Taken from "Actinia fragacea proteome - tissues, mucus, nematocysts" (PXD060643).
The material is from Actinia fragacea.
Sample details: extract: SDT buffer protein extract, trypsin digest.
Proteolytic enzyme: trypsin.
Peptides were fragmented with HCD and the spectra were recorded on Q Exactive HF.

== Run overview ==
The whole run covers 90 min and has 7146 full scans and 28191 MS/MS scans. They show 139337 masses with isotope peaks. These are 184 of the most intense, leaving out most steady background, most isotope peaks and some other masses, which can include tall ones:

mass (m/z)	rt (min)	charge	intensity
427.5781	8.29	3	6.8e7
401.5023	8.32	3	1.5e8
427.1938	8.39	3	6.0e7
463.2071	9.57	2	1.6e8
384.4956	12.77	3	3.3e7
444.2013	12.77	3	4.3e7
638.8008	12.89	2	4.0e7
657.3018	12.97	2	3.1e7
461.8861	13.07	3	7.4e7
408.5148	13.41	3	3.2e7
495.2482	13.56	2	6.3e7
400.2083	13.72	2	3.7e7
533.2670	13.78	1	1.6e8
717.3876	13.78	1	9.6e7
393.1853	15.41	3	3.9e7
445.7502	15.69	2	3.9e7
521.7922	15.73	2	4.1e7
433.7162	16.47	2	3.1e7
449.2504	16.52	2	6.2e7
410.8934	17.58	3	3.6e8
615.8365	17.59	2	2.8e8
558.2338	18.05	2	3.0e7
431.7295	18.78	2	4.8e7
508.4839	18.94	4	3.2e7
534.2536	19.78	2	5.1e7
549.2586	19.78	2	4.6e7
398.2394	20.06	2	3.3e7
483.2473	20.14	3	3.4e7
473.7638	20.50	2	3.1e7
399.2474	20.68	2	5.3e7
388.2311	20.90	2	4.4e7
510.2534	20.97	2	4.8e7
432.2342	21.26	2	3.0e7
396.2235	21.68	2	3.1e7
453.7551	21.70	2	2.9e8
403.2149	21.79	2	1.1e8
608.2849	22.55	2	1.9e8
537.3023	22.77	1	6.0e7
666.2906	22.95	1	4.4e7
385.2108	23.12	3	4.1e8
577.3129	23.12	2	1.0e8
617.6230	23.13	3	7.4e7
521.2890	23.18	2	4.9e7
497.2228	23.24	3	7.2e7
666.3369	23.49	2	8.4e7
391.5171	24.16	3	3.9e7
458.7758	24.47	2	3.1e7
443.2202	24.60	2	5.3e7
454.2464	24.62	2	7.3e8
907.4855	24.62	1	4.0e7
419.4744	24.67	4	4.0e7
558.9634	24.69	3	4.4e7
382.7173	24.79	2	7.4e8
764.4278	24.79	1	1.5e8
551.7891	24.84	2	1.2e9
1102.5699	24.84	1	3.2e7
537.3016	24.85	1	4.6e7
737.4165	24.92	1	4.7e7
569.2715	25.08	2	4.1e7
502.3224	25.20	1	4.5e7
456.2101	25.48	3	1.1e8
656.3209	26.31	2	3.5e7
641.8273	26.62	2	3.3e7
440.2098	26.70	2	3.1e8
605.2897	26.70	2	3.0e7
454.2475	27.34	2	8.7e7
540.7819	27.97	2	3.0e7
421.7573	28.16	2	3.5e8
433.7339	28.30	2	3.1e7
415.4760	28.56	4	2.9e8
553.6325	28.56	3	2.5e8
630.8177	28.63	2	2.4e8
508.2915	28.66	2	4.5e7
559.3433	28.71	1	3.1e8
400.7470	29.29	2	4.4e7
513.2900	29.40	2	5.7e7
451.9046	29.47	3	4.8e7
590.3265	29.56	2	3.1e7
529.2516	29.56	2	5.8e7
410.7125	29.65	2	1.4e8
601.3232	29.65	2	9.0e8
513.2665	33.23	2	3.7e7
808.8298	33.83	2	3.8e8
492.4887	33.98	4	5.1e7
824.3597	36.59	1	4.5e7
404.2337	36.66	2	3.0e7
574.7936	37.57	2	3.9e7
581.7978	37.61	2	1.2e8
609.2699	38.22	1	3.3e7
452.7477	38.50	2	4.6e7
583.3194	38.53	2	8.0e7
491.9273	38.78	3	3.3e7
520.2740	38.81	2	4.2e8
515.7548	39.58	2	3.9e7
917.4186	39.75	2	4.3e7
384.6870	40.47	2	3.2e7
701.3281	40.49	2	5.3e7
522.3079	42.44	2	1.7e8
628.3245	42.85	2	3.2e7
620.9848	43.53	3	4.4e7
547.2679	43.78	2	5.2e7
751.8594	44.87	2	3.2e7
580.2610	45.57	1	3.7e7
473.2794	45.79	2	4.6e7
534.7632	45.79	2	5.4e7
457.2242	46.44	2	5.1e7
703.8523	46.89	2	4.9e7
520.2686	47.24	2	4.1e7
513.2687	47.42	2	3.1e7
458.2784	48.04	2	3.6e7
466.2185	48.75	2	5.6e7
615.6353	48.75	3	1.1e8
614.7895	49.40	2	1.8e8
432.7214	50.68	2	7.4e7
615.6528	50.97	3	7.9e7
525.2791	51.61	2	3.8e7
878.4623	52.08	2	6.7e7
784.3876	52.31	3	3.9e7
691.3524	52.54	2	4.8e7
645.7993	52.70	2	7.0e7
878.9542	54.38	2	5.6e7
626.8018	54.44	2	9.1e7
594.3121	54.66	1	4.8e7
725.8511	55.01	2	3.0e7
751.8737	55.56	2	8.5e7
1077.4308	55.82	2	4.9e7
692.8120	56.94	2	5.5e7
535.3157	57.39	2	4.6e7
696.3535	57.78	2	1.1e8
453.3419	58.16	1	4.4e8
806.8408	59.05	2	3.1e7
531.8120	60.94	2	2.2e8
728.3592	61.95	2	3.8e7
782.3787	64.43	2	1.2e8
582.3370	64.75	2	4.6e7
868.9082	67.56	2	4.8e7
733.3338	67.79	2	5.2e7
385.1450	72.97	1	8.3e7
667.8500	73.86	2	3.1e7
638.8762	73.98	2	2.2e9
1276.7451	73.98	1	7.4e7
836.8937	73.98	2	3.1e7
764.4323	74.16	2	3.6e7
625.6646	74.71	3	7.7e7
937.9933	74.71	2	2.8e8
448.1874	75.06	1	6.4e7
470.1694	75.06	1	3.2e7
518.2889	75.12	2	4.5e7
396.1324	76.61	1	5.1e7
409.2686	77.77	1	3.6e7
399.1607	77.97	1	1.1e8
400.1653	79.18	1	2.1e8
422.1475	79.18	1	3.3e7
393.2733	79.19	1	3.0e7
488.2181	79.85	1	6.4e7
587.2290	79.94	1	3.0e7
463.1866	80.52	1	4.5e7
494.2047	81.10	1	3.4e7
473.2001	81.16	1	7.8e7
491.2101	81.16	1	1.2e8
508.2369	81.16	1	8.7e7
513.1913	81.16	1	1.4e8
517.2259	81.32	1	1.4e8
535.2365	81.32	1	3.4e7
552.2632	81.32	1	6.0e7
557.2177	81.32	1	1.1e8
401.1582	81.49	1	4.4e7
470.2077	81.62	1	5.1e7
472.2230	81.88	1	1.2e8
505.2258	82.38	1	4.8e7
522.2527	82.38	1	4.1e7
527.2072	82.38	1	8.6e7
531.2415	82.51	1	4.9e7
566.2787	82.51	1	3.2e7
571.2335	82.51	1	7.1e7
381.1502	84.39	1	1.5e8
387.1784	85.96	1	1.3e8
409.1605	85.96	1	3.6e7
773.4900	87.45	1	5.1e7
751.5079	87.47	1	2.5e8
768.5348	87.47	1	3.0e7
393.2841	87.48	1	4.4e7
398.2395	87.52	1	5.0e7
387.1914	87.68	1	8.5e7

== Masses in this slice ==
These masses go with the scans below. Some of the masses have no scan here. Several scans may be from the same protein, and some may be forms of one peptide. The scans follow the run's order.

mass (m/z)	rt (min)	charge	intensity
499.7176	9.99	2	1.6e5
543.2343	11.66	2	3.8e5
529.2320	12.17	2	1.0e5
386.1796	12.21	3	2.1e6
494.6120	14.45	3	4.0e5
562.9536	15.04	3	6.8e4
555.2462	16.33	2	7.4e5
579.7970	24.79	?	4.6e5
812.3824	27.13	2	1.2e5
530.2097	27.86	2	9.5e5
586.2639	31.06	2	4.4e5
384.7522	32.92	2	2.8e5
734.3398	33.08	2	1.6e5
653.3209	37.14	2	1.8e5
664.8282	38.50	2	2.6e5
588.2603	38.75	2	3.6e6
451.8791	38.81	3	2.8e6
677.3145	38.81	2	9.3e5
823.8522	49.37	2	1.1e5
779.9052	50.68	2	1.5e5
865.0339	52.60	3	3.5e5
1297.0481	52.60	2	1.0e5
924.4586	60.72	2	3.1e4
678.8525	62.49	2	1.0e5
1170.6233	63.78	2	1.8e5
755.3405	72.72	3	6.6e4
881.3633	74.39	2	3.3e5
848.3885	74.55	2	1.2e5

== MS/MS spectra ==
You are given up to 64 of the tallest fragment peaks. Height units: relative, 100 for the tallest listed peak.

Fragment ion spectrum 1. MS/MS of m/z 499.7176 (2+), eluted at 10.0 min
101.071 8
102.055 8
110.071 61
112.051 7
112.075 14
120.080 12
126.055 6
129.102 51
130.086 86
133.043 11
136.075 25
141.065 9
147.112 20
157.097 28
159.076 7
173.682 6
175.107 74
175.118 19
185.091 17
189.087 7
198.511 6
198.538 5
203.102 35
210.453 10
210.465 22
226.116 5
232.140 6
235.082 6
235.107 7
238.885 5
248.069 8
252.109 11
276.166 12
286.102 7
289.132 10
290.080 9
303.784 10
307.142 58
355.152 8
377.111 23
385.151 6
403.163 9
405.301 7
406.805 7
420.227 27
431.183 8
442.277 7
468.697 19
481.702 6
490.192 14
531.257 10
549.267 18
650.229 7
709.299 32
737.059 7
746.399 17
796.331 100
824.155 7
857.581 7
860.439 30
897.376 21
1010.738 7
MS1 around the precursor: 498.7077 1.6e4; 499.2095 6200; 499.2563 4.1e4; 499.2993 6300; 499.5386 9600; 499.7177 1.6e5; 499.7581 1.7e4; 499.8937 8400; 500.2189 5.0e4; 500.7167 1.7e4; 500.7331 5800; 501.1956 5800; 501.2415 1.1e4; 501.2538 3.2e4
Likeliest peptide: TTSC(cam)ELC(cam)K (prob. 0.99)
Labelled peaks:
m/z 102.06: Imm-E
m/z 129.10: y1-H2O+
m/z 130.09: y1-NH3+
m/z 133.04: Imm-C(cam)
m/z 147.11: y1+
m/z 175.11: a2+
m/z 185.09: b2-H2O+
m/z 189.09: internal-TS
m/z 203.10: b2+
m/z 248.07: internal-SC(cam)
m/z 289.13: y2-H2O+
m/z 290.08: internal-C(cam)E
m/z 307.14: y2+
m/z 355.15: y5++
m/z 377.11: internal-SC(cam)E
m/z 385.15: internal-C(cam)EL-H2O
m/z 403.16: internal-C(cam)EL
m/z 420.23: y3+
m/z 490.19: internal-SC(cam)EL
m/z 531.26: y4-H2O+
m/z 549.27: y4+
m/z 709.30: y5+
m/z 796.33: y6+
m/z 897.38: y7+

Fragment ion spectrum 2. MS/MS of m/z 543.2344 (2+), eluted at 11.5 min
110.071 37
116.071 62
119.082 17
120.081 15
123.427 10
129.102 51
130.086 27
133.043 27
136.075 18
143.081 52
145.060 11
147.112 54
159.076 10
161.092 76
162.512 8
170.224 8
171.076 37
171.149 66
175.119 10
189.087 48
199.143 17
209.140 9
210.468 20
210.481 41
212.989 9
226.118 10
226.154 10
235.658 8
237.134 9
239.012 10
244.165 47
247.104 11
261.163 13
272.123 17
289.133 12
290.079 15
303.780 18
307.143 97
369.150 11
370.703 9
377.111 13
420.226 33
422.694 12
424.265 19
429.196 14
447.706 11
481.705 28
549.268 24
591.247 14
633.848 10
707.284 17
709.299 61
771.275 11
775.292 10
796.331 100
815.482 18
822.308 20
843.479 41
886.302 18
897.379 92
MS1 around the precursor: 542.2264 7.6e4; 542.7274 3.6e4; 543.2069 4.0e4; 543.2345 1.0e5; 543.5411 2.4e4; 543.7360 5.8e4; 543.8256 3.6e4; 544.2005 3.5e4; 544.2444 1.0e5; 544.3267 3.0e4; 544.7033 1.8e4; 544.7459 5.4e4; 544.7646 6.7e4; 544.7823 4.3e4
Relative to scan 1, this peptide measures about 87.03 Da heavier. Recurring here: that scan's y1+, y2+, y3+, y4+, y5+, y6+ and y7+.
Likeliest peptide: STTSC(cam)ELC(cam)K (prob. 0.99)
Labelled peaks:
m/z 129.10: y1-H2O+
m/z 130.09: y1-NH3+
m/z 133.04: Imm-C(cam)
m/z 147.11: y1+
m/z 161.09: a2+
m/z 171.08: b2-H2O+
m/z 189.09: b2+
m/z 272.12: b3-H2O+
m/z 289.13: y2-H2O+
m/z 290.08: internal-C(cam)E
m/z 307.14: y2+
m/z 377.11: internal-SC(cam)E
m/z 420.23: y3+
m/z 549.27: y4+
m/z 709.30: y5+
m/z 796.33: y6+
m/z 897.38: y7+

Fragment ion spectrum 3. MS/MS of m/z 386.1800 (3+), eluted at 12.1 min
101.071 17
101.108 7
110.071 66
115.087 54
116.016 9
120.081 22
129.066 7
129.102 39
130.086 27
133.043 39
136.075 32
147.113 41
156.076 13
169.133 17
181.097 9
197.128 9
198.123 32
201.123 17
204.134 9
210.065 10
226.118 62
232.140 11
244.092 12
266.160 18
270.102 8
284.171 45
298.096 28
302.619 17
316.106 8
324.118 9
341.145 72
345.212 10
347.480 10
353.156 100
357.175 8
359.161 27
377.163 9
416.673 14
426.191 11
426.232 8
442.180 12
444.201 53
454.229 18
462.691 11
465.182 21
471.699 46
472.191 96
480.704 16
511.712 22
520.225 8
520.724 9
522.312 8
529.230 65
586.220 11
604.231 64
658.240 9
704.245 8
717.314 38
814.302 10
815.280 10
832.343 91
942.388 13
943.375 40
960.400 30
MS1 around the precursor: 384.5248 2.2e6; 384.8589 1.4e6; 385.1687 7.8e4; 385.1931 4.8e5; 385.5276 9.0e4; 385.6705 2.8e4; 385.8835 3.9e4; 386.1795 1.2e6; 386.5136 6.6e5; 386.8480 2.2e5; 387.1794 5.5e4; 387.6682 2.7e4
Likeliest peptide: VPQDLC(cam)C(cam)HK (prob. 0.99)
Labelled peaks:
m/z 101.07: Imm-Q
m/z 101.11: Imm-K
m/z 110.07: Imm-H
m/z 129.10: y1-H2O+
m/z 130.09: y1-NH3+
m/z 133.04: Imm-C(cam)
m/z 147.11: y1+
m/z 169.13: a2+
m/z 197.13: b2+
m/z 198.12: internal-PQ-CO
m/z 226.12: internal-PQ
m/z 244.09: internal-QD
m/z 266.16: y2-H2O+
m/z 270.10: internal-C(cam)H-CO
m/z 284.17: y2+
m/z 298.10: internal-C(cam)H
m/z 302.62: y4++
m/z 341.15: internal-PQD
m/z 353.16: y8+++
m/z 357.18: internal-QDL
m/z 359.16: y5++
m/z 416.67: y6++
m/z 426.19: y3-H2O+
m/z 444.20: y3+
m/z 454.23: internal-PQDL
m/z 471.70: y7-H2O++
m/z 472.19: y7-NH3++
m/z 480.70: y7++
m/z 520.23: y8-H2O++
m/z 520.72: y8-H2O++ M+1
m/z 529.23: y8++
m/z 586.22: y4-H2O+
m/z 604.23: y4+
m/z 717.31: y5+
m/z 832.34: y6+
m/z 942.39: y7-H2O+
m/z 943.38: y7-NH3+
m/z 960.40: y7+

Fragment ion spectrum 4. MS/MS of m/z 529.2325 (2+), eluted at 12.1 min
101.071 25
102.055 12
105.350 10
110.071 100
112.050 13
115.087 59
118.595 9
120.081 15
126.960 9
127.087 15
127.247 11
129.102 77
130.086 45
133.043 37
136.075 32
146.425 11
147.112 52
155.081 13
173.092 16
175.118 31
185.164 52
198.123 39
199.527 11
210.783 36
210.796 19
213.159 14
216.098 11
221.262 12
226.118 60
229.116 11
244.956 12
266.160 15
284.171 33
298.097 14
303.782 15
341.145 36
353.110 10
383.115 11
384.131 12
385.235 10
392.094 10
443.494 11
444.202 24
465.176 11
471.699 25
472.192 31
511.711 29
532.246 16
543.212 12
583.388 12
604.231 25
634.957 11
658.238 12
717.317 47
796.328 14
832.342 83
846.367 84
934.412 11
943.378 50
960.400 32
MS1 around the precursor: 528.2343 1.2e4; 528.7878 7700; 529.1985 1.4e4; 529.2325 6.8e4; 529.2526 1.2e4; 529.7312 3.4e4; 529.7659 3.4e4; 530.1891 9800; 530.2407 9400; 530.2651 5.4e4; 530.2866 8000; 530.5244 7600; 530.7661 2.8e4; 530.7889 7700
Relative to scan 3, the neutral mass is about 99.07 Da lighter. Recurring here: scan 3's y1+, y2+, y3+, y4+, y5+, y6+ and y7+.
Likeliest peptide: PQDLC(cam)C(cam)HK (prob. 0.99)
Labelled peaks:
m/z 101.07: Imm-Q
m/z 110.07: Imm-H
m/z 129.10: y1-H2O+
m/z 130.09: y1-NH3+
m/z 133.04: Imm-C(cam)
m/z 147.11: y1+
m/z 198.12: a2+
m/z 226.12: b2+
m/z 229.12: internal-DL
m/z 266.16: y2-H2O+
m/z 284.17: y2+
m/z 298.10: internal-C(cam)H
m/z 341.15: b3+
m/z 444.20: y3+
m/z 471.70: y7-H2O++
m/z 472.19: y7-NH3++
m/z 604.23: y4+
m/z 717.32: y5+
m/z 832.34: y6+
m/z 943.38: y7-NH3+
m/z 960.40: y7+

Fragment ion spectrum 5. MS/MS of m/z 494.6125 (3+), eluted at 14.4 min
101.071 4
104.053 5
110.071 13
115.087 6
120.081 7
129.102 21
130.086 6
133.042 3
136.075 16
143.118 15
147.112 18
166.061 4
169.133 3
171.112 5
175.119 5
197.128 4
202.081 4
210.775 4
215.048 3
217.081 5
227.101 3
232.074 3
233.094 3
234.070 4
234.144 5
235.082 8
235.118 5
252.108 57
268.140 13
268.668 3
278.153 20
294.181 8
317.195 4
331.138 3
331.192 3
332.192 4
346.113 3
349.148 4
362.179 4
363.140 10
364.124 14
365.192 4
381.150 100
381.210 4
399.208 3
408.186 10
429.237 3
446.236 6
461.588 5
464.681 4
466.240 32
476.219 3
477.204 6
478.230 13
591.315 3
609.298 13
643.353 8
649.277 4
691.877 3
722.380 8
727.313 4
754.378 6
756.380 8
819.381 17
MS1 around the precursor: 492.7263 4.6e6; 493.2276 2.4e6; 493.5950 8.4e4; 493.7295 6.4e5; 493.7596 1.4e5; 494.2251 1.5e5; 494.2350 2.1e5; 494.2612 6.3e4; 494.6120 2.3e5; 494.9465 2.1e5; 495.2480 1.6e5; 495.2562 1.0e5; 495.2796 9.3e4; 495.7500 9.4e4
Likeliest peptide: VPHGK(cam)ALLYNGQK (prob. 0.45); alternatively VPH(cam)GKALLYNGQK (prob. 0.25)
Labelled peaks, taking the likeliest candidate:
m/z 101.07: Imm-Q
m/z 110.07: Imm-H
m/z 129.10: y1-H2O+
m/z 130.09: y1-NH3+
m/z 136.08: Imm-Y
m/z 147.11: y1+
m/z 169.13: a2+
m/z 197.13: b2+
m/z 332.19: y3+
m/z 429.24: y11+++
m/z 446.24: y4+
m/z 461.59: y12+++
m/z 609.30: y5+
m/z 643.35: y11++
m/z 691.88: y12++
m/z 722.38: y6+

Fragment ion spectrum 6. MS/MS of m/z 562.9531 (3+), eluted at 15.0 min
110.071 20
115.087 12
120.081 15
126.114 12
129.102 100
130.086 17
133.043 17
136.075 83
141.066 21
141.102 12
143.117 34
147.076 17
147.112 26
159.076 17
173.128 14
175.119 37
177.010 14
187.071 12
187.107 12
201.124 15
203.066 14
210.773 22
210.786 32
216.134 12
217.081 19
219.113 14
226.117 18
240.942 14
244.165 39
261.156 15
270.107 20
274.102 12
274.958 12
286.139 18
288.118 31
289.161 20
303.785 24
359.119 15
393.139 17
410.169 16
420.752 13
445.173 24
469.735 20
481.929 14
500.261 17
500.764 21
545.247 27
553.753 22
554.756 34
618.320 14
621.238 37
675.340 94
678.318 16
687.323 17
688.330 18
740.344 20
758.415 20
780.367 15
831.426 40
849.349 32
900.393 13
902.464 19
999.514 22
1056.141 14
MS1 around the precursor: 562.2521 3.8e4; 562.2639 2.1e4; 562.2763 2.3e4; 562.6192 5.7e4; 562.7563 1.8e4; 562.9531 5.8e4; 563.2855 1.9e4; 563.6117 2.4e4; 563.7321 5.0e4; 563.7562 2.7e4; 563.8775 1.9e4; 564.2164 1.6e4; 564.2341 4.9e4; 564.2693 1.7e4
Likeliest peptide: SKNEDLPAGVGEEGKR as its M+1 isotope (prob. 0.90)
Labelled peaks:
m/z 175.12: y1+
m/z 216.13: b2+
m/z 500.26: y10++
m/z 500.76: y10++ M+1
m/z 618.32: y5+
m/z 675.34: y6+
m/z 687.32: b6+
m/z 688.33: b6+ M+1
m/z 831.43: y8+
m/z 902.46: y9+
m/z 999.51: y10+

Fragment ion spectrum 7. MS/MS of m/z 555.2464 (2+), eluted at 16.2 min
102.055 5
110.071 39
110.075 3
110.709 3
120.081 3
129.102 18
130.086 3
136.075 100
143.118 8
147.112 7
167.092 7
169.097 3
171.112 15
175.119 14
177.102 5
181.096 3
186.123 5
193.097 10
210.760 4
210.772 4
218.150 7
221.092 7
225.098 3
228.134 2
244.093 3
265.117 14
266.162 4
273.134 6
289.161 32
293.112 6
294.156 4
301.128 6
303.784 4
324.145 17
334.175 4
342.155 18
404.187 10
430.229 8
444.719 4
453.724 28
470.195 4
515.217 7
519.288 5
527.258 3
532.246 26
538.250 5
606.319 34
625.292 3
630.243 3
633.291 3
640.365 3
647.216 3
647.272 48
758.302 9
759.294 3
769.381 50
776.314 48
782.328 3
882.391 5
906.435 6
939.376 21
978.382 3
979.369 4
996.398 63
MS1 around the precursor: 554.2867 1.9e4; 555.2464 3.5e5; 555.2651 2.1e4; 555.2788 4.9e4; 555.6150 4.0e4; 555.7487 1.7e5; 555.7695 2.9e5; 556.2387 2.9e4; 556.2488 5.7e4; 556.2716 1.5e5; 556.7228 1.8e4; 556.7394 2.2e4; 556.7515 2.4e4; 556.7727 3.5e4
Likeliest peptide: LGYEDQDNR (prob. 0.99)
Labelled peaks:
m/z 102.06: Imm-E
m/z 136.08: Imm-Y
m/z 143.12: a2+
m/z 171.11: b2+
m/z 175.12: y1+
m/z 193.10: internal-GY-CO
m/z 221.09: internal-GY
m/z 244.09: internal-DQ
m/z 265.12: internal-YE-CO
m/z 289.16: y2+
m/z 293.11: internal-YE
m/z 334.18: b3+
m/z 404.19: y3+
m/z 470.20: y7++
m/z 515.22: y4-NH3+
m/z 532.25: y4+
m/z 630.24: y5-NH3+
m/z 647.27: y5+
m/z 758.30: y6-H2O+
m/z 759.29: y6-NH3+
m/z 776.31: y6+
m/z 939.38: y7+
m/z 978.38: y8-H2O+
m/z 979.37: y8-NH3+
m/z 996.40: y8+

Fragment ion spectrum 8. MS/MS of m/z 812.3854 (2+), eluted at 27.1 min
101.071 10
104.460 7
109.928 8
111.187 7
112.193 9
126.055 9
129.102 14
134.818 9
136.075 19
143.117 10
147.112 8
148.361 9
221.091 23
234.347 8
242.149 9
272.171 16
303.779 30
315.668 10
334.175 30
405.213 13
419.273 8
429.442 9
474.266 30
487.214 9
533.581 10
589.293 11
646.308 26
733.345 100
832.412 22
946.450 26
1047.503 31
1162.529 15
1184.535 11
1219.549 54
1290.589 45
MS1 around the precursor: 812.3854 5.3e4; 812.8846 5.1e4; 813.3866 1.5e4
Likeliest peptide: YGIAGDTNVSGDAQQK (prob. 0.99)
Labelled peaks:
m/z 101.07: Imm-Q
m/z 129.10: y1-H2O+
m/z 136.08: Imm-Y
m/z 147.11: y1+
m/z 221.09: b2+
m/z 242.15: internal-GIA
m/z 334.18: b3+
m/z 405.21: b4+
m/z 474.27: y4+
m/z 589.29: y5+
m/z 646.31: y6+
m/z 733.35: y7+
m/z 832.41: y8+
m/z 946.45: y9+
m/z 1047.50: y10+
m/z 1162.53: y11+
m/z 1219.55: y12+
m/z 1290.59: y13+

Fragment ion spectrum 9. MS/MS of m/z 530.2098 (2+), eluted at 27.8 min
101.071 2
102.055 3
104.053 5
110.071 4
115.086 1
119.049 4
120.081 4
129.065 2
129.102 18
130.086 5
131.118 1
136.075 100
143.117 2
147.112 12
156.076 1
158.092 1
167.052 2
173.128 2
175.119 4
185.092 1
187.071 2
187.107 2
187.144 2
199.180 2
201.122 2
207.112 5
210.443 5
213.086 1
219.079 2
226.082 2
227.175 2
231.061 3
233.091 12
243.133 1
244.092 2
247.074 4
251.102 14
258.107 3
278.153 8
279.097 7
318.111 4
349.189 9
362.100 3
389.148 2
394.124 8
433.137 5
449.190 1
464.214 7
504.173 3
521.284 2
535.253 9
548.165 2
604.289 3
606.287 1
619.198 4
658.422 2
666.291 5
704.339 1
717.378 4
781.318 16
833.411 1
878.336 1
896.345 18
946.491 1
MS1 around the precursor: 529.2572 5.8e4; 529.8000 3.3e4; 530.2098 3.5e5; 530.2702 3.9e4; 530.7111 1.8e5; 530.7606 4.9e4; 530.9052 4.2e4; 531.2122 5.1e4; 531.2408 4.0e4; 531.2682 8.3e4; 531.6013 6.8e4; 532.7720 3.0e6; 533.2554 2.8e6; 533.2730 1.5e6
Likeliest peptide: YDDMADAMK (prob. 0.99)
Labelled peaks:
m/z 104.05: Imm-M
m/z 129.10: y1-H2O+
m/z 130.09: y1-NH3+
m/z 136.08: Imm-Y
m/z 147.11: y1+
m/z 187.07: internal-AD
m/z 219.08: internal-DM-CO
m/z 231.06: internal-DD
m/z 247.07: internal-DM
m/z 251.10: a2+
m/z 258.11: internal-ADA
m/z 278.15: y2+
m/z 279.10: b2+
m/z 318.11: internal-DMA
m/z 349.19: y3+
m/z 362.10: internal-DDM
m/z 389.15: internal-MADA
m/z 394.12: b3+
m/z 433.14: internal-DDMA
m/z 464.21: y4+
m/z 535.25: y5+
m/z 666.29: y6+
m/z 781.32: y7+
m/z 878.34: y8-H2O+
m/z 896.35: y8+

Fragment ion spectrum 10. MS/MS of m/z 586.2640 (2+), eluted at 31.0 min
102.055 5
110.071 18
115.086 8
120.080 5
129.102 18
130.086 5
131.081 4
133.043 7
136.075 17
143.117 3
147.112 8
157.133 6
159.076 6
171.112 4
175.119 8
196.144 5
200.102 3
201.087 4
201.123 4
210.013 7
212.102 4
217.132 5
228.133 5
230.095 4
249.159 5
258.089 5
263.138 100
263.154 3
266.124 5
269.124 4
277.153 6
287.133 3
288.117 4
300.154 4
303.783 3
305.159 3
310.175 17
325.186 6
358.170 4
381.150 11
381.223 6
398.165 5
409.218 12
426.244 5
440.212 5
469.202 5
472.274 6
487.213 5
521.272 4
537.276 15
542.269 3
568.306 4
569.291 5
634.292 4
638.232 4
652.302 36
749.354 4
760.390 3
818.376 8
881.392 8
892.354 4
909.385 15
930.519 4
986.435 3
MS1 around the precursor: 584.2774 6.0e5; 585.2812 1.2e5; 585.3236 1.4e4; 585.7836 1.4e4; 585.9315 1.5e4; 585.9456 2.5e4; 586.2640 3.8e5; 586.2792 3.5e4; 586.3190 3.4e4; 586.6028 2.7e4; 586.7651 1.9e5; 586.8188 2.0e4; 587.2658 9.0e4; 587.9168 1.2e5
Likeliest peptide: ASIHQDPC(cam)PF (prob. 0.99)
Labelled peaks:
m/z 110.07: Imm-H
m/z 120.08: Imm-F
m/z 131.08: a2+
m/z 133.04: Imm-C(cam)
m/z 159.08: b2+
m/z 201.12: internal-SI
m/z 230.10: internal-PC(cam)-CO
m/z 258.09: internal-PC(cam)
m/z 263.14: y2+
m/z 266.12: internal-HQ
m/z 381.15: internal-HQD
m/z 381.22: a4+
m/z 409.22: b4+
m/z 537.28: b5+
m/z 634.29: b6-H2O+
m/z 652.30: b6+
m/z 749.35: b7+
m/z 881.39: a8+
m/z 892.35: b8-NH3+
m/z 909.39: b8+

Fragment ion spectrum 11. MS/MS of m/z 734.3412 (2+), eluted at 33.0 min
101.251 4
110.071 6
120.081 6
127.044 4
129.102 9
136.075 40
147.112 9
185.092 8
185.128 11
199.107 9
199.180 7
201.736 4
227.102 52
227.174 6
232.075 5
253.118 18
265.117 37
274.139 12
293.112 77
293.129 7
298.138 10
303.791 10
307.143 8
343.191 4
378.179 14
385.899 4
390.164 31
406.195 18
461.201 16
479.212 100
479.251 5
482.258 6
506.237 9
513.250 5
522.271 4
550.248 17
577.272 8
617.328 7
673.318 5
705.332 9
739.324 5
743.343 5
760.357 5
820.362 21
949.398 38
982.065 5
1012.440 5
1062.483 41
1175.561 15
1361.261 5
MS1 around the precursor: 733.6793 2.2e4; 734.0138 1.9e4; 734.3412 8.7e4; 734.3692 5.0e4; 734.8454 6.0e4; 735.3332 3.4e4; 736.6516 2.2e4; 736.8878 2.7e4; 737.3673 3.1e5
Likeliest peptide: YEILEDQAQAC(cam)K (prob. 0.99)
Labelled peaks:
m/z 129.10: y1-H2O+
m/z 136.08: Imm-Y
m/z 147.11: y1+
m/z 199.18: internal-IL-CO
m/z 227.17: internal-IL
m/z 232.08: internal-AC(cam)
m/z 265.12: a2+
m/z 293.11: b2+
m/z 307.14: y2+
m/z 378.18: y3+
m/z 406.20: b3+
m/z 506.24: y4+
m/z 577.27: y5+
m/z 705.33: y6+
m/z 820.36: y7+
m/z 949.40: y8+
m/z 1062.48: y9+
m/z 1175.56: y10+

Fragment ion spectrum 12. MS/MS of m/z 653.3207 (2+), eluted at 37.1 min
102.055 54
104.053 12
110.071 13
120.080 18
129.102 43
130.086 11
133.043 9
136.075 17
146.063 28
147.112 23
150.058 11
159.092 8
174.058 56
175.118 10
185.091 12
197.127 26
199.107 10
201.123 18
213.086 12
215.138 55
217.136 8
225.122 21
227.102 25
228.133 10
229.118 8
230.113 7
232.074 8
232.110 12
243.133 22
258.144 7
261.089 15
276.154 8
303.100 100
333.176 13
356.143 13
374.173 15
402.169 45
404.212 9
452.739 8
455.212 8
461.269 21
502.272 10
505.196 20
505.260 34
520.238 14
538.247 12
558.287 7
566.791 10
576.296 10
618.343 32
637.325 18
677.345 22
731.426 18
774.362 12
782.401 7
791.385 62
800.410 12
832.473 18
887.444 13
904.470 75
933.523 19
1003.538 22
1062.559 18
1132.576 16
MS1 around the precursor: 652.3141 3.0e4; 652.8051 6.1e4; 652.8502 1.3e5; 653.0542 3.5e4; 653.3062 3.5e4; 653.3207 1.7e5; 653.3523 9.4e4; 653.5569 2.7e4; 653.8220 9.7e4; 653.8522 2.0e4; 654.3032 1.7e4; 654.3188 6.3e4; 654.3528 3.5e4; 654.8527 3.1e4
Likeliest peptide: (ac)-MEVEKGEKEGK (prob. 0.60); alternatively (ac)-MEVEKGEKGEK (prob. 0.20)
Labelled peaks, taking the likeliest candidate:
m/z 102.06: Imm-E
m/z 104.05: Imm-M
m/z 129.10: y1-H2O+
m/z 130.09: y1-NH3+
m/z 146.06: a1+
m/z 147.11: y1+
m/z 174.06: b1+
m/z 303.10: b2+
m/z 333.18: y3+
m/z 374.17: a3+
m/z 402.17: b3+
m/z 452.74: y8++
m/z 461.27: y4+
m/z 502.27: y9++
m/z 566.79: y10++
m/z 887.44: y8-NH3+
m/z 904.47: y8+
m/z 1003.54: y9+
m/z 1132.58: y10+
Likely also present: ELETTIITQEK [z=2] - b2+ 243.13, y2+ 276.15, y3+ 404.21, y4+ 505.26, y5+ 618.34, y6+ 731.43, y7+ 832.47, y8+ 933.52, y9+ 1062.56

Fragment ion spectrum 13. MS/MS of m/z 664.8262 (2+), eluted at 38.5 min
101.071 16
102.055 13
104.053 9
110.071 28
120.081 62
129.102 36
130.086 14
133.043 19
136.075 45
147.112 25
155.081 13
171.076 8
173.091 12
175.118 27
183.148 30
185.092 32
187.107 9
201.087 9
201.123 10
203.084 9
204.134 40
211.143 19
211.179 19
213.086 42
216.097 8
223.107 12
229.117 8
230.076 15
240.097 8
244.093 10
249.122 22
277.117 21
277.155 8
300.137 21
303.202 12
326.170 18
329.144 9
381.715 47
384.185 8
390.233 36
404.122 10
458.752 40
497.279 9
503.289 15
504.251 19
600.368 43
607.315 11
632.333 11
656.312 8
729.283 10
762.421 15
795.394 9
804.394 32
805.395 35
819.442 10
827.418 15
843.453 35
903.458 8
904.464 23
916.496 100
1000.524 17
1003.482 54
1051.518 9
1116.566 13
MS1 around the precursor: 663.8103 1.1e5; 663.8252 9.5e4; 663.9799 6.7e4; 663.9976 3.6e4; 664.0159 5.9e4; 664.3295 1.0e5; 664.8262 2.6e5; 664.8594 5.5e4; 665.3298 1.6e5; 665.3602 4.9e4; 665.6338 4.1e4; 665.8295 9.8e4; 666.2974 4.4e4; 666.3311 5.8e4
Likeliest peptide: DPLC(cam)NEPISVGK (prob. 0.99)
Labelled peaks:
m/z 102.06: Imm-E
m/z 129.10: y1-H2O+
m/z 130.09: y1-NH3+
m/z 133.04: Imm-C(cam)
m/z 147.11: y1+
m/z 185.09: a2+
m/z 187.11: y2-NH3+
m/z 204.13: y2+
m/z 213.09: b2+
m/z 303.20: y3+
m/z 326.17: b3+
m/z 390.23: y4+
m/z 404.12: internal-C(cam)NE
m/z 600.37: y6+
m/z 607.32: y11++
m/z 656.31: precursor-NH3++
m/z 729.28: b6+
m/z 843.45: y8+
m/z 1003.48: y9+
m/z 1116.57: y10+

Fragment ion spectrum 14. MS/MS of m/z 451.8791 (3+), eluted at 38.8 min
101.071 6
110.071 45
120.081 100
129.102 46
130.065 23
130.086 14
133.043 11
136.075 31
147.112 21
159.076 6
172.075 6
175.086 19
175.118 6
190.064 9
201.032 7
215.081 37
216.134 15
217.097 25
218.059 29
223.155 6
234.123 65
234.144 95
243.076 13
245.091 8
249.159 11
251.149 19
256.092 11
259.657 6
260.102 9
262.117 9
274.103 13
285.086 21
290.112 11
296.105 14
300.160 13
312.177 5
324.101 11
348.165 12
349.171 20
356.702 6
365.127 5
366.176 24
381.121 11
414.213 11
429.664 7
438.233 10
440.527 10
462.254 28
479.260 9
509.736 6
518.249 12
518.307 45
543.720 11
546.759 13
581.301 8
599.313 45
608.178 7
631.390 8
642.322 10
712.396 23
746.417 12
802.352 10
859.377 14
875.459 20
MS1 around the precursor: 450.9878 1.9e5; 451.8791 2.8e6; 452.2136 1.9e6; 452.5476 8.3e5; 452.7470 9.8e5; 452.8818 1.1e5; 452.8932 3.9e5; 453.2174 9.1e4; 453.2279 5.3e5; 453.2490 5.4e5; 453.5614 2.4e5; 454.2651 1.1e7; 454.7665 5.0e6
Likeliest peptide: NFGC(cam)YIHIDSK (prob. 0.99)
Labelled peaks:
m/z 110.07: Imm-H
m/z 120.08: Imm-F
m/z 129.10: y1-H2O+
m/z 130.09: y1-NH3+
m/z 133.04: Imm-C(cam)
m/z 136.08: Imm-Y
m/z 147.11: y1+
m/z 175.09: y3++
m/z 190.06: internal-GC(cam)-CO
m/z 216.13: y2-H2O+
m/z 218.06: internal-GC(cam)
m/z 223.16: internal-IH-CO
m/z 234.12: a2+
m/z 234.14: y2+
m/z 245.09: b2-NH3+
m/z 251.15: internal-IH
m/z 262.12: b2+
m/z 296.11: internal-C(cam)Y-CO
m/z 300.16: y5++
m/z 324.10: internal-C(cam)Y
m/z 349.17: y3+
m/z 356.70: y6++
m/z 365.13: internal-FGC(cam)
m/z 366.18: internal-HID
m/z 381.12: internal-GC(cam)Y
m/z 414.21: internal-YIH
m/z 438.23: y7++
m/z 462.25: y4+
m/z 479.26: internal-IHID
m/z 509.74: y8-NH3++
m/z 518.25: y8++
m/z 546.76: y9++
m/z 581.30: y5-H2O+
m/z 599.31: y5+
m/z 712.40: y6+
m/z 875.46: y7+

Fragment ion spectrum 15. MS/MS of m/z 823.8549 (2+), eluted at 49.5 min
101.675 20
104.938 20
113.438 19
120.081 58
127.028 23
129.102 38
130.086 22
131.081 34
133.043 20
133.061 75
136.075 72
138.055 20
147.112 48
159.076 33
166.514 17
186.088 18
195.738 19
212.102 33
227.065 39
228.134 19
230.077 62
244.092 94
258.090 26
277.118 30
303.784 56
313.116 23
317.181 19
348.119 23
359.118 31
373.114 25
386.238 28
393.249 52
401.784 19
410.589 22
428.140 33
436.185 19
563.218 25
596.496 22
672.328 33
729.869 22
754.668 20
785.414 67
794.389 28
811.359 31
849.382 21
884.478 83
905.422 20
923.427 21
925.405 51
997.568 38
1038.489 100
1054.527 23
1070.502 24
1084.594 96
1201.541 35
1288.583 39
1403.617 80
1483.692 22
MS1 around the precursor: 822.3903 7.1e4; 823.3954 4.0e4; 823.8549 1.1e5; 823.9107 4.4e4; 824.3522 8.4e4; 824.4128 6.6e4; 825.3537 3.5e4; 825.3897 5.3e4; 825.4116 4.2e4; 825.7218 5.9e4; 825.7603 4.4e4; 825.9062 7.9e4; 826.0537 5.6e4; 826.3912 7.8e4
Likeliest peptide: DQDSYLNC(cam)EEFVK (prob. 0.99)
Labelled peaks:
m/z 120.08: Imm-F
m/z 129.10: y1-H2O+
m/z 130.09: y1-NH3+
m/z 133.04: Imm-C(cam)
m/z 136.08: Imm-Y
m/z 147.11: y1+
m/z 227.07: b2-NH3+
m/z 244.09: b2+
m/z 359.12: b3+
m/z 393.25: y3+
m/z 428.14: b4-H2O+
m/z 811.36: y6+
m/z 925.41: y7+
m/z 1038.49: y8+
m/z 1201.54: y9+
m/z 1288.58: y10+
m/z 1403.62: y11+

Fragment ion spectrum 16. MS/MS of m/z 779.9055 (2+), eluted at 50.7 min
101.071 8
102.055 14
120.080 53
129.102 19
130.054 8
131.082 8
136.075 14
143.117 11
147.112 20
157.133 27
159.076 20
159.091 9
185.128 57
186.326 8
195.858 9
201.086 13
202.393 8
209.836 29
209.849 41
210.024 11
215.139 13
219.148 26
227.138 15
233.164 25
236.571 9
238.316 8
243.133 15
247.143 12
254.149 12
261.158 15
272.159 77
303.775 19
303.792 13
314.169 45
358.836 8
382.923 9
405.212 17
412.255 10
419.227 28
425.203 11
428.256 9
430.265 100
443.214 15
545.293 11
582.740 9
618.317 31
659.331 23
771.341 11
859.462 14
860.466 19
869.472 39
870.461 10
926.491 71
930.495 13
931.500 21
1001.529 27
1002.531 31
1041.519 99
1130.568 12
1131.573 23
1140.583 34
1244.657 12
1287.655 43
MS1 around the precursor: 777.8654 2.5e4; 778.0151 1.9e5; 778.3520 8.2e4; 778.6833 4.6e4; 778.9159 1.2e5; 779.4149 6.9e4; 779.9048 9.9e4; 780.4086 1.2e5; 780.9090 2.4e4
Likeliest peptide: SAIFVDGPINDPSVK (prob. 0.99)
Labelled peaks:
m/z 120.08: Imm-F
m/z 129.10: y1-H2O+
m/z 131.08: a2+
m/z 147.11: y1+
m/z 159.08: b2+
m/z 219.15: internal-FV-CO
m/z 233.16: internal-IF-CO
m/z 247.14: internal-FV
m/z 254.15: b3-H2O+
m/z 261.16: internal-IF
m/z 272.16: b3+
m/z 412.26: y4-H2O+
m/z 419.23: b4+
m/z 430.27: y4+
m/z 545.29: y5+
m/z 659.33: y6+
m/z 869.47: y8+
m/z 926.49: y9+
m/z 1041.52: y10+
m/z 1140.58: y11+
m/z 1287.66: y12+
Likely also present: IAELEAALQSAQNAK [z=2] - b2+ 185.13, b3+ 314.17, y6+ 618.32, y8+ 859.46, y9+ 930.50, y10+ 1001.53

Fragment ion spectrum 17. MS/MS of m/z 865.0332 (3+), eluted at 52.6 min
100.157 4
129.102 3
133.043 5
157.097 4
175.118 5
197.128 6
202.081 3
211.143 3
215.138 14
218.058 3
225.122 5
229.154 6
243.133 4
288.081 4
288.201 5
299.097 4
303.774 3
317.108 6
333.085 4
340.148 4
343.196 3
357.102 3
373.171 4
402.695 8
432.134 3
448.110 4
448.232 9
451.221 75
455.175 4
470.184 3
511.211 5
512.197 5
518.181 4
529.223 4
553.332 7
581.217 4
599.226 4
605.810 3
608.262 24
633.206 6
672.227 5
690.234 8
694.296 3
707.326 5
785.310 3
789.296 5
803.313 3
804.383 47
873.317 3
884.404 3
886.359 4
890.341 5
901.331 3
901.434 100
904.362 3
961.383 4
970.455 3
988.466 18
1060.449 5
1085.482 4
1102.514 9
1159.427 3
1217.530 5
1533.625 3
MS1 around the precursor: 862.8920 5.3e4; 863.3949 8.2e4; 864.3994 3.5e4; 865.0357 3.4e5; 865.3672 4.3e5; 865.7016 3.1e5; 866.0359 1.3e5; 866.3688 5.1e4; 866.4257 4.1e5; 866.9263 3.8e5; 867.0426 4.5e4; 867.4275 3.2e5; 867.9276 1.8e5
Likeliest peptide: ELDDGC(cam)ITGVDSNDNSPPVC(cam)C(cam)LR (prob. 0.99)
Labelled peaks:
m/z 129.10: internal-GV-CO
m/z 133.04: Imm-C(cam)
m/z 157.10: internal-GV
m/z 175.12: y1+
m/z 197.13: internal-PV
m/z 202.08: internal-SN
m/z 215.14: a2+
m/z 218.06: internal-GC(cam)
m/z 225.12: b2-H2O+
m/z 243.13: b2+
m/z 288.08: internal-DDG
m/z 288.20: y2+
m/z 299.10: internal-DSN-H2O
m/z 317.11: internal-DSN
m/z 333.09: internal-DGC(cam)
m/z 340.15: b3-H2O+
m/z 373.17: internal-TGVD
m/z 402.70: y6++
m/z 432.13: internal-DSND
m/z 448.11: internal-DDGC(cam)
m/z 448.23: y3+
m/z 451.22: y7++
m/z 455.18: b4-H2O+
m/z 512.20: b5-H2O+
m/z 608.26: y4+
m/z 672.23: b6-H2O+
m/z 690.23: b6+
m/z 707.33: y5+
m/z 785.31: b7-H2O+
m/z 803.31: b7+
m/z 804.38: y6+
m/z 884.40: y7-NH3+
m/z 886.36: b8-H2O+
m/z 901.43: y7+
m/z 904.36: b8+
m/z 961.38: b9+
m/z 970.46: y8-H2O+
m/z 988.47: y8+
m/z 1060.45: b10+
m/z 1085.48: y9-NH3+
m/z 1102.51: y9+
m/z 1217.53: y10+
m/z 1533.63: y13+

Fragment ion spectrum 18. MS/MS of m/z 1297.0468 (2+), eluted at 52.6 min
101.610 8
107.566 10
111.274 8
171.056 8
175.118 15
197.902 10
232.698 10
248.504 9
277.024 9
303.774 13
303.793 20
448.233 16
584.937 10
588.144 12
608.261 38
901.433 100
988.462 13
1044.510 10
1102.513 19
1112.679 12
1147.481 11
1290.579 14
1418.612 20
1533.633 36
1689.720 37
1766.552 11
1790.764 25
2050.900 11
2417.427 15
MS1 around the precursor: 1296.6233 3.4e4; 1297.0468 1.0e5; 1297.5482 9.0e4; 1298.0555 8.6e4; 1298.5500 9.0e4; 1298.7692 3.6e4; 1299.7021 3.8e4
Same neutral mass as scan 17, in a different charge state and at about the same time. The peaks in common include that scan's y1+, y3+, y4+, y7+, y8+, y9+ and y13+.
Likeliest peptide: ELDDGC(cam)ITGVDSNDNSPPVC(cam)C(cam)LR (prob. 0.90)
Labelled peaks:
m/z 175.12: y1+
m/z 448.23: y3+
m/z 608.26: y4+
m/z 901.43: y7+
m/z 988.46: y8+
m/z 1102.51: y9+
m/z 1418.61: y12+
m/z 1533.63: y13+
m/z 1689.72: y15+
m/z 1790.76: y16+

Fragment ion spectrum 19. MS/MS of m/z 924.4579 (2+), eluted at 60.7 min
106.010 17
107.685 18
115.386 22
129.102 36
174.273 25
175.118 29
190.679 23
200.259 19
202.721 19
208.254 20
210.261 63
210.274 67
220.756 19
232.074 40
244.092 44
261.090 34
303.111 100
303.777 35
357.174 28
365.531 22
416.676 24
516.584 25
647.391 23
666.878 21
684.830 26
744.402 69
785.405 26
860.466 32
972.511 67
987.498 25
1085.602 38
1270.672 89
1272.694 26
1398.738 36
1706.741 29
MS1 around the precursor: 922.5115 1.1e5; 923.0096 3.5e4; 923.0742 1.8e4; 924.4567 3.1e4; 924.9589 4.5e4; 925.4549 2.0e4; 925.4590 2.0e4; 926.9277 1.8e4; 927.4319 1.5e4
Likeliest peptide: C(cam)AAFQGQIVEPEMLVR (prob. 0.99)
Labelled peaks:
m/z 175.12: y1+
m/z 232.07: b2+
m/z 303.11: b3+
m/z 744.40: y6+
m/z 972.51: y8+
m/z 1085.60: y9+
m/z 1270.67: y11+
m/z 1398.74: y12+

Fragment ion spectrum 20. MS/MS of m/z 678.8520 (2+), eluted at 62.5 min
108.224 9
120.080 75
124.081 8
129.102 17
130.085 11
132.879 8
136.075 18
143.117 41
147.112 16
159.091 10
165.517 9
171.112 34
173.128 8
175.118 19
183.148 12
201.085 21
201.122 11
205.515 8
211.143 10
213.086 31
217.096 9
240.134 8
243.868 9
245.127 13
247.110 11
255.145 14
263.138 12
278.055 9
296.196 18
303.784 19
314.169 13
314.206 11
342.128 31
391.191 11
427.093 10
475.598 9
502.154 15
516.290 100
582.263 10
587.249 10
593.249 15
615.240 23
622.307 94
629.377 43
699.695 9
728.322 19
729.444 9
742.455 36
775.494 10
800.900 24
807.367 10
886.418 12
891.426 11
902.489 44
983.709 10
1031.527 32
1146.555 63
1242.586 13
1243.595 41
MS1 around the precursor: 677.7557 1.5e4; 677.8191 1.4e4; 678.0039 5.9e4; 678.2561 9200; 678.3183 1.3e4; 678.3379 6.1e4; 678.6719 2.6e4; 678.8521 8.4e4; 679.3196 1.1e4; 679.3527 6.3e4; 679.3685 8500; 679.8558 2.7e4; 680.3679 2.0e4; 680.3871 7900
Likeliest peptide: IPDEC(cam)LLPFPR (prob. 0.99)
Labelled peaks:
m/z 120.08: Imm-F
m/z 175.12: y1+
m/z 183.15: a2+
m/z 211.14: b2+
m/z 213.09: internal-PD
m/z 245.13: internal-PF
m/z 255.15: y2-NH3+
m/z 342.13: internal-PDE
m/z 502.15: internal-PDEC(cam)
m/z 516.29: y4+
m/z 587.25: a5+
m/z 615.24: b5+
m/z 622.31: y10++
m/z 629.38: y5+
m/z 728.32: b6+
m/z 742.46: y6+
m/z 902.49: y7+
m/z 1031.53: y8+
m/z 1146.56: y9+
m/z 1243.60: y10+

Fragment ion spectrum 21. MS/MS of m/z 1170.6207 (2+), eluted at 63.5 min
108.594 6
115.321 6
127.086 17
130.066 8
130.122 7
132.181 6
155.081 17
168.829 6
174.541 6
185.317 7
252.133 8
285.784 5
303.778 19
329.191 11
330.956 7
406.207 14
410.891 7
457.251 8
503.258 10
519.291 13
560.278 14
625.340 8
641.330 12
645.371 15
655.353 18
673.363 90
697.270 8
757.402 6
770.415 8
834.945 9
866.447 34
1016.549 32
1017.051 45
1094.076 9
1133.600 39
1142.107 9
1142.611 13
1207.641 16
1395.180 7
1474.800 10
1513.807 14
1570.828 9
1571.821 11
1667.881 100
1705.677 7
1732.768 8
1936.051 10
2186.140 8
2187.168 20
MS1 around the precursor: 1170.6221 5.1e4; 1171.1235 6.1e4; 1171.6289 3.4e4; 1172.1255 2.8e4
Likeliest peptide: unidentified

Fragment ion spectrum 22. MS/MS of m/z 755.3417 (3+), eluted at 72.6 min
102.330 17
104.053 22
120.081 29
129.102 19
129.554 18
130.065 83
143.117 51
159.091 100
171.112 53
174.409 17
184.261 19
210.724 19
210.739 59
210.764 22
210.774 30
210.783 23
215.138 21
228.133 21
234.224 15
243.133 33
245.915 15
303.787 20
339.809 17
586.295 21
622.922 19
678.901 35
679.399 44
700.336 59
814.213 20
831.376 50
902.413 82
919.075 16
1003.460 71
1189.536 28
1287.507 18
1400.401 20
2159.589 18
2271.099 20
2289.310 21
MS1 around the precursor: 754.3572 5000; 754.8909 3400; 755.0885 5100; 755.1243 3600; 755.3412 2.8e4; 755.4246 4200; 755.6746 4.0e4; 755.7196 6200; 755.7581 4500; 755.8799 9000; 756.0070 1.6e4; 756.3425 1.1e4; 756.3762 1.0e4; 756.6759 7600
Likeliest peptide: AVGIDNESGMTWTAMNTYFR (prob. 0.90)
Labelled peaks:
m/z 104.05: Imm-M
m/z 120.08: Imm-F
m/z 143.12: a2+
m/z 159.09: Imm-W
m/z 171.11: b2+
m/z 228.13: b3+
m/z 586.30: y4+
m/z 700.34: y5+
m/z 831.38: y6+
m/z 902.41: y7+
m/z 1003.46: y8+
m/z 1189.54: y9+

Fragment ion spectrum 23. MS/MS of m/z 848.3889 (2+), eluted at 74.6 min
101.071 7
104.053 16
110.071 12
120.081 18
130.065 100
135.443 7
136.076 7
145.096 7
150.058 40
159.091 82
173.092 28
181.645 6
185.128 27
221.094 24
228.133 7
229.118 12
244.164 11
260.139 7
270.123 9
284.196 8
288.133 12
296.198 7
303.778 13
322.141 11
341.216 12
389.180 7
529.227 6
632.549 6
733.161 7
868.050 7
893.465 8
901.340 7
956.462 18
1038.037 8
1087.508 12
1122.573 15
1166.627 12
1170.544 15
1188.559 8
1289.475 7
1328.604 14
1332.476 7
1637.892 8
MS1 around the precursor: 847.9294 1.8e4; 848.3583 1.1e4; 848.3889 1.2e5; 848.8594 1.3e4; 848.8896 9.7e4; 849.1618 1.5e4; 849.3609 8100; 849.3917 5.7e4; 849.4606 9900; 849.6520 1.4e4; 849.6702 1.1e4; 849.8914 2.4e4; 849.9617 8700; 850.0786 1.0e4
Likeliest peptide: IAVGIDNESGMTWTAM (prob. 0.99)
Labelled peaks:
m/z 104.05: Imm-M
m/z 145.10: internal-TA-CO
m/z 150.06: y1+
m/z 159.09: Imm-W
m/z 173.09: internal-TA
m/z 185.13: b2+
m/z 221.09: y2+
m/z 228.13: internal-AVG
m/z 229.12: internal-ID
m/z 260.14: internal-TW-CO
m/z 270.12: internal-TW-H2O
m/z 284.20: b3+
m/z 288.13: internal-TW
m/z 322.14: y3+
m/z 341.22: b4+
m/z 389.18: internal-TWT
m/z 956.46: b10+
m/z 1087.51: b11+
m/z 1170.54: b12-H2O+
m/z 1188.56: b12+

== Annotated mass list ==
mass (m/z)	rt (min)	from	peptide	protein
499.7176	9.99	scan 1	TTSC(cam)ELC(cam)K	Prosaposin-like (A0A6P8IZZ5)
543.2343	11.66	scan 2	STTSC(cam)ELC(cam)K	Prosaposin-like (A0A6P8IZZ5)
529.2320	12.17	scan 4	PQDLC(cam)C(cam)HK	Uncharacterized protein LOC116293623 (A0A6P8HWA9)
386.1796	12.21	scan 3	VPQDLC(cam)C(cam)HK	Uncharacterized protein LOC116293623 (A0A6P8HWA9)
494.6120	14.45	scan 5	VPHGK(cam)ALLYNGQK (only a guess)	Cytolysin tenebrosin-B (P30834), if the peptide is right
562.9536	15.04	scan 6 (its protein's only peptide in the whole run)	SKNEDLPAGVGEEGKR as its M+1 isotope	Transport and Golgi organization protein 1 homolog isoform X1 (A0A6P8I807) (rests on one peptide)
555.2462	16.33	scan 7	LGYEDQDNR	Uncharacterized protein LOC116293623 (A0A6P8HWA9)
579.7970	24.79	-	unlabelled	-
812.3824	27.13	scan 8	YGIAGDTNVSGDAQQK	Fructose-1,6-bisphosphatase isozyme 2 (A0A6P8I5E0)
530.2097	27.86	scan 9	YDDMADAMK	14-3-3-like protein 2 (A0A6P8H7Y1)
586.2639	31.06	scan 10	ASIHQDPC(cam)PF	Uncharacterized protein LOC116290231 (A0A6P8HK77)
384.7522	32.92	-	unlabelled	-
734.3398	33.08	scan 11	YEILEDQAQAC(cam)K	14-3-3-like protein 2 (A0A6P8H7Y1)
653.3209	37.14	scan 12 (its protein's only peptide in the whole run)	(ac)-MEVEKGEKEGK (uncertain)	Uncharacterized protein LOC116291018 (A0A6P8HMW7), if the peptide is right (rests on one peptide)
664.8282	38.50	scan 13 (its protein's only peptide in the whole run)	DPLC(cam)NEPISVGK	Transport and Golgi organization protein 1 homolog isoform X1 (A0A6P8I807) (rests on one peptide)
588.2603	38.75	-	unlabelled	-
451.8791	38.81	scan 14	NFGC(cam)YIHIDSK	Uncharacterized protein LOC116293623 (A0A6P8HWA9)
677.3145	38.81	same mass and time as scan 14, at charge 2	NFGC(cam)YIHIDSK	Uncharacterized protein LOC116293623 (A0A6P8HWA9)
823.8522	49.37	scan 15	DQDSYLNC(cam)EEFVK	Uncharacterized protein LOC116306956 (A0A6P8J6W2)
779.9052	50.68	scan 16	SAIFVDGPINDPSVK	Uncharacterized protein LOC116294401 (A0A6P8HQP0)
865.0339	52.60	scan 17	ELDDGC(cam)ITGVDSNDNSPPVC(cam)C(cam)LR	Uncharacterized protein LOC116293623 (A0A6P8HWA9)
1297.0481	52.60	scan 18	ELDDGC(cam)ITGVDSNDNSPPVC(cam)C(cam)LR	Uncharacterized protein LOC116293623 (A0A6P8HWA9)
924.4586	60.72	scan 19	C(cam)AAFQGQIVEPEMLVR	Uncharacterized protein LOC116290231 (A0A6P8HK77)
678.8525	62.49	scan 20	IPDEC(cam)LLPFPR	Uncharacterized protein LOC116294401 (A0A6P8HQP0)
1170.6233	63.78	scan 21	unlabelled	-
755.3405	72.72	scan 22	AVGIDNESGMTWTAMNTYFR	Cytolysin tenebrosin-B (P30834)
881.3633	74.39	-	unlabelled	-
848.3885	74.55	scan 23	IAVGIDNESGMTWTAM	Cytolysin tenebrosin-B (P30834)

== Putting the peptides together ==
- Scans 1 and 2: 2 peptides of Prosaposin-like (LOC116306814, A0A6P8IZZ5, Actinia tenebrosa). These scans cover residues 157-165 of its 352 residues.
- Scans 3, 4, 7, 14, 17 and 18: 5 peptides of Uncharacterized protein LOC116293623 (LOC116293623, A0A6P8HWA9, Actinia tenebrosa). These scans cover residues 51-59, 117-127, 141-149 and 174-196 of its 223 residues.
- Scans 6 and 13: 2 peptides of Transport and Golgi organization protein 1 homolog isoform X1 (LOC116299628, A0A6P8I807, Actinia tenebrosa). These scans cover residues 32-43 and 673-688 of its 2442 residues.
- Scans 9 and 11: 2 peptides of 14-3-3-like protein 2 (LOC116286467, A0A6P8H7Y1, Actinia tenebrosa). These scans cover residues 21-29 and 182-193 of its 242 residues.
- Scans 10 and 19: 2 peptides of Uncharacterized protein LOC116290231 (LOC116290231, A0A6P8HK77, Actinia tenebrosa). These scans cover residues 485-494 and 607-622 of its 960 residues.
- Scans 16 and 20: 2 peptides of Uncharacterized protein LOC116294401 (LOC116294401, A0A6P8HQP0, Actinia tenebrosa). These scans cover residues 21-31 and 168-182 of its 368 residues.
- Scans 22 and 23: 2 peptides of Cytolysin tenebrosin-B (P30834, Actinia tenebrosa). These scans cover residues 68-88 of its 214 residues. Scan 5 may belong here too.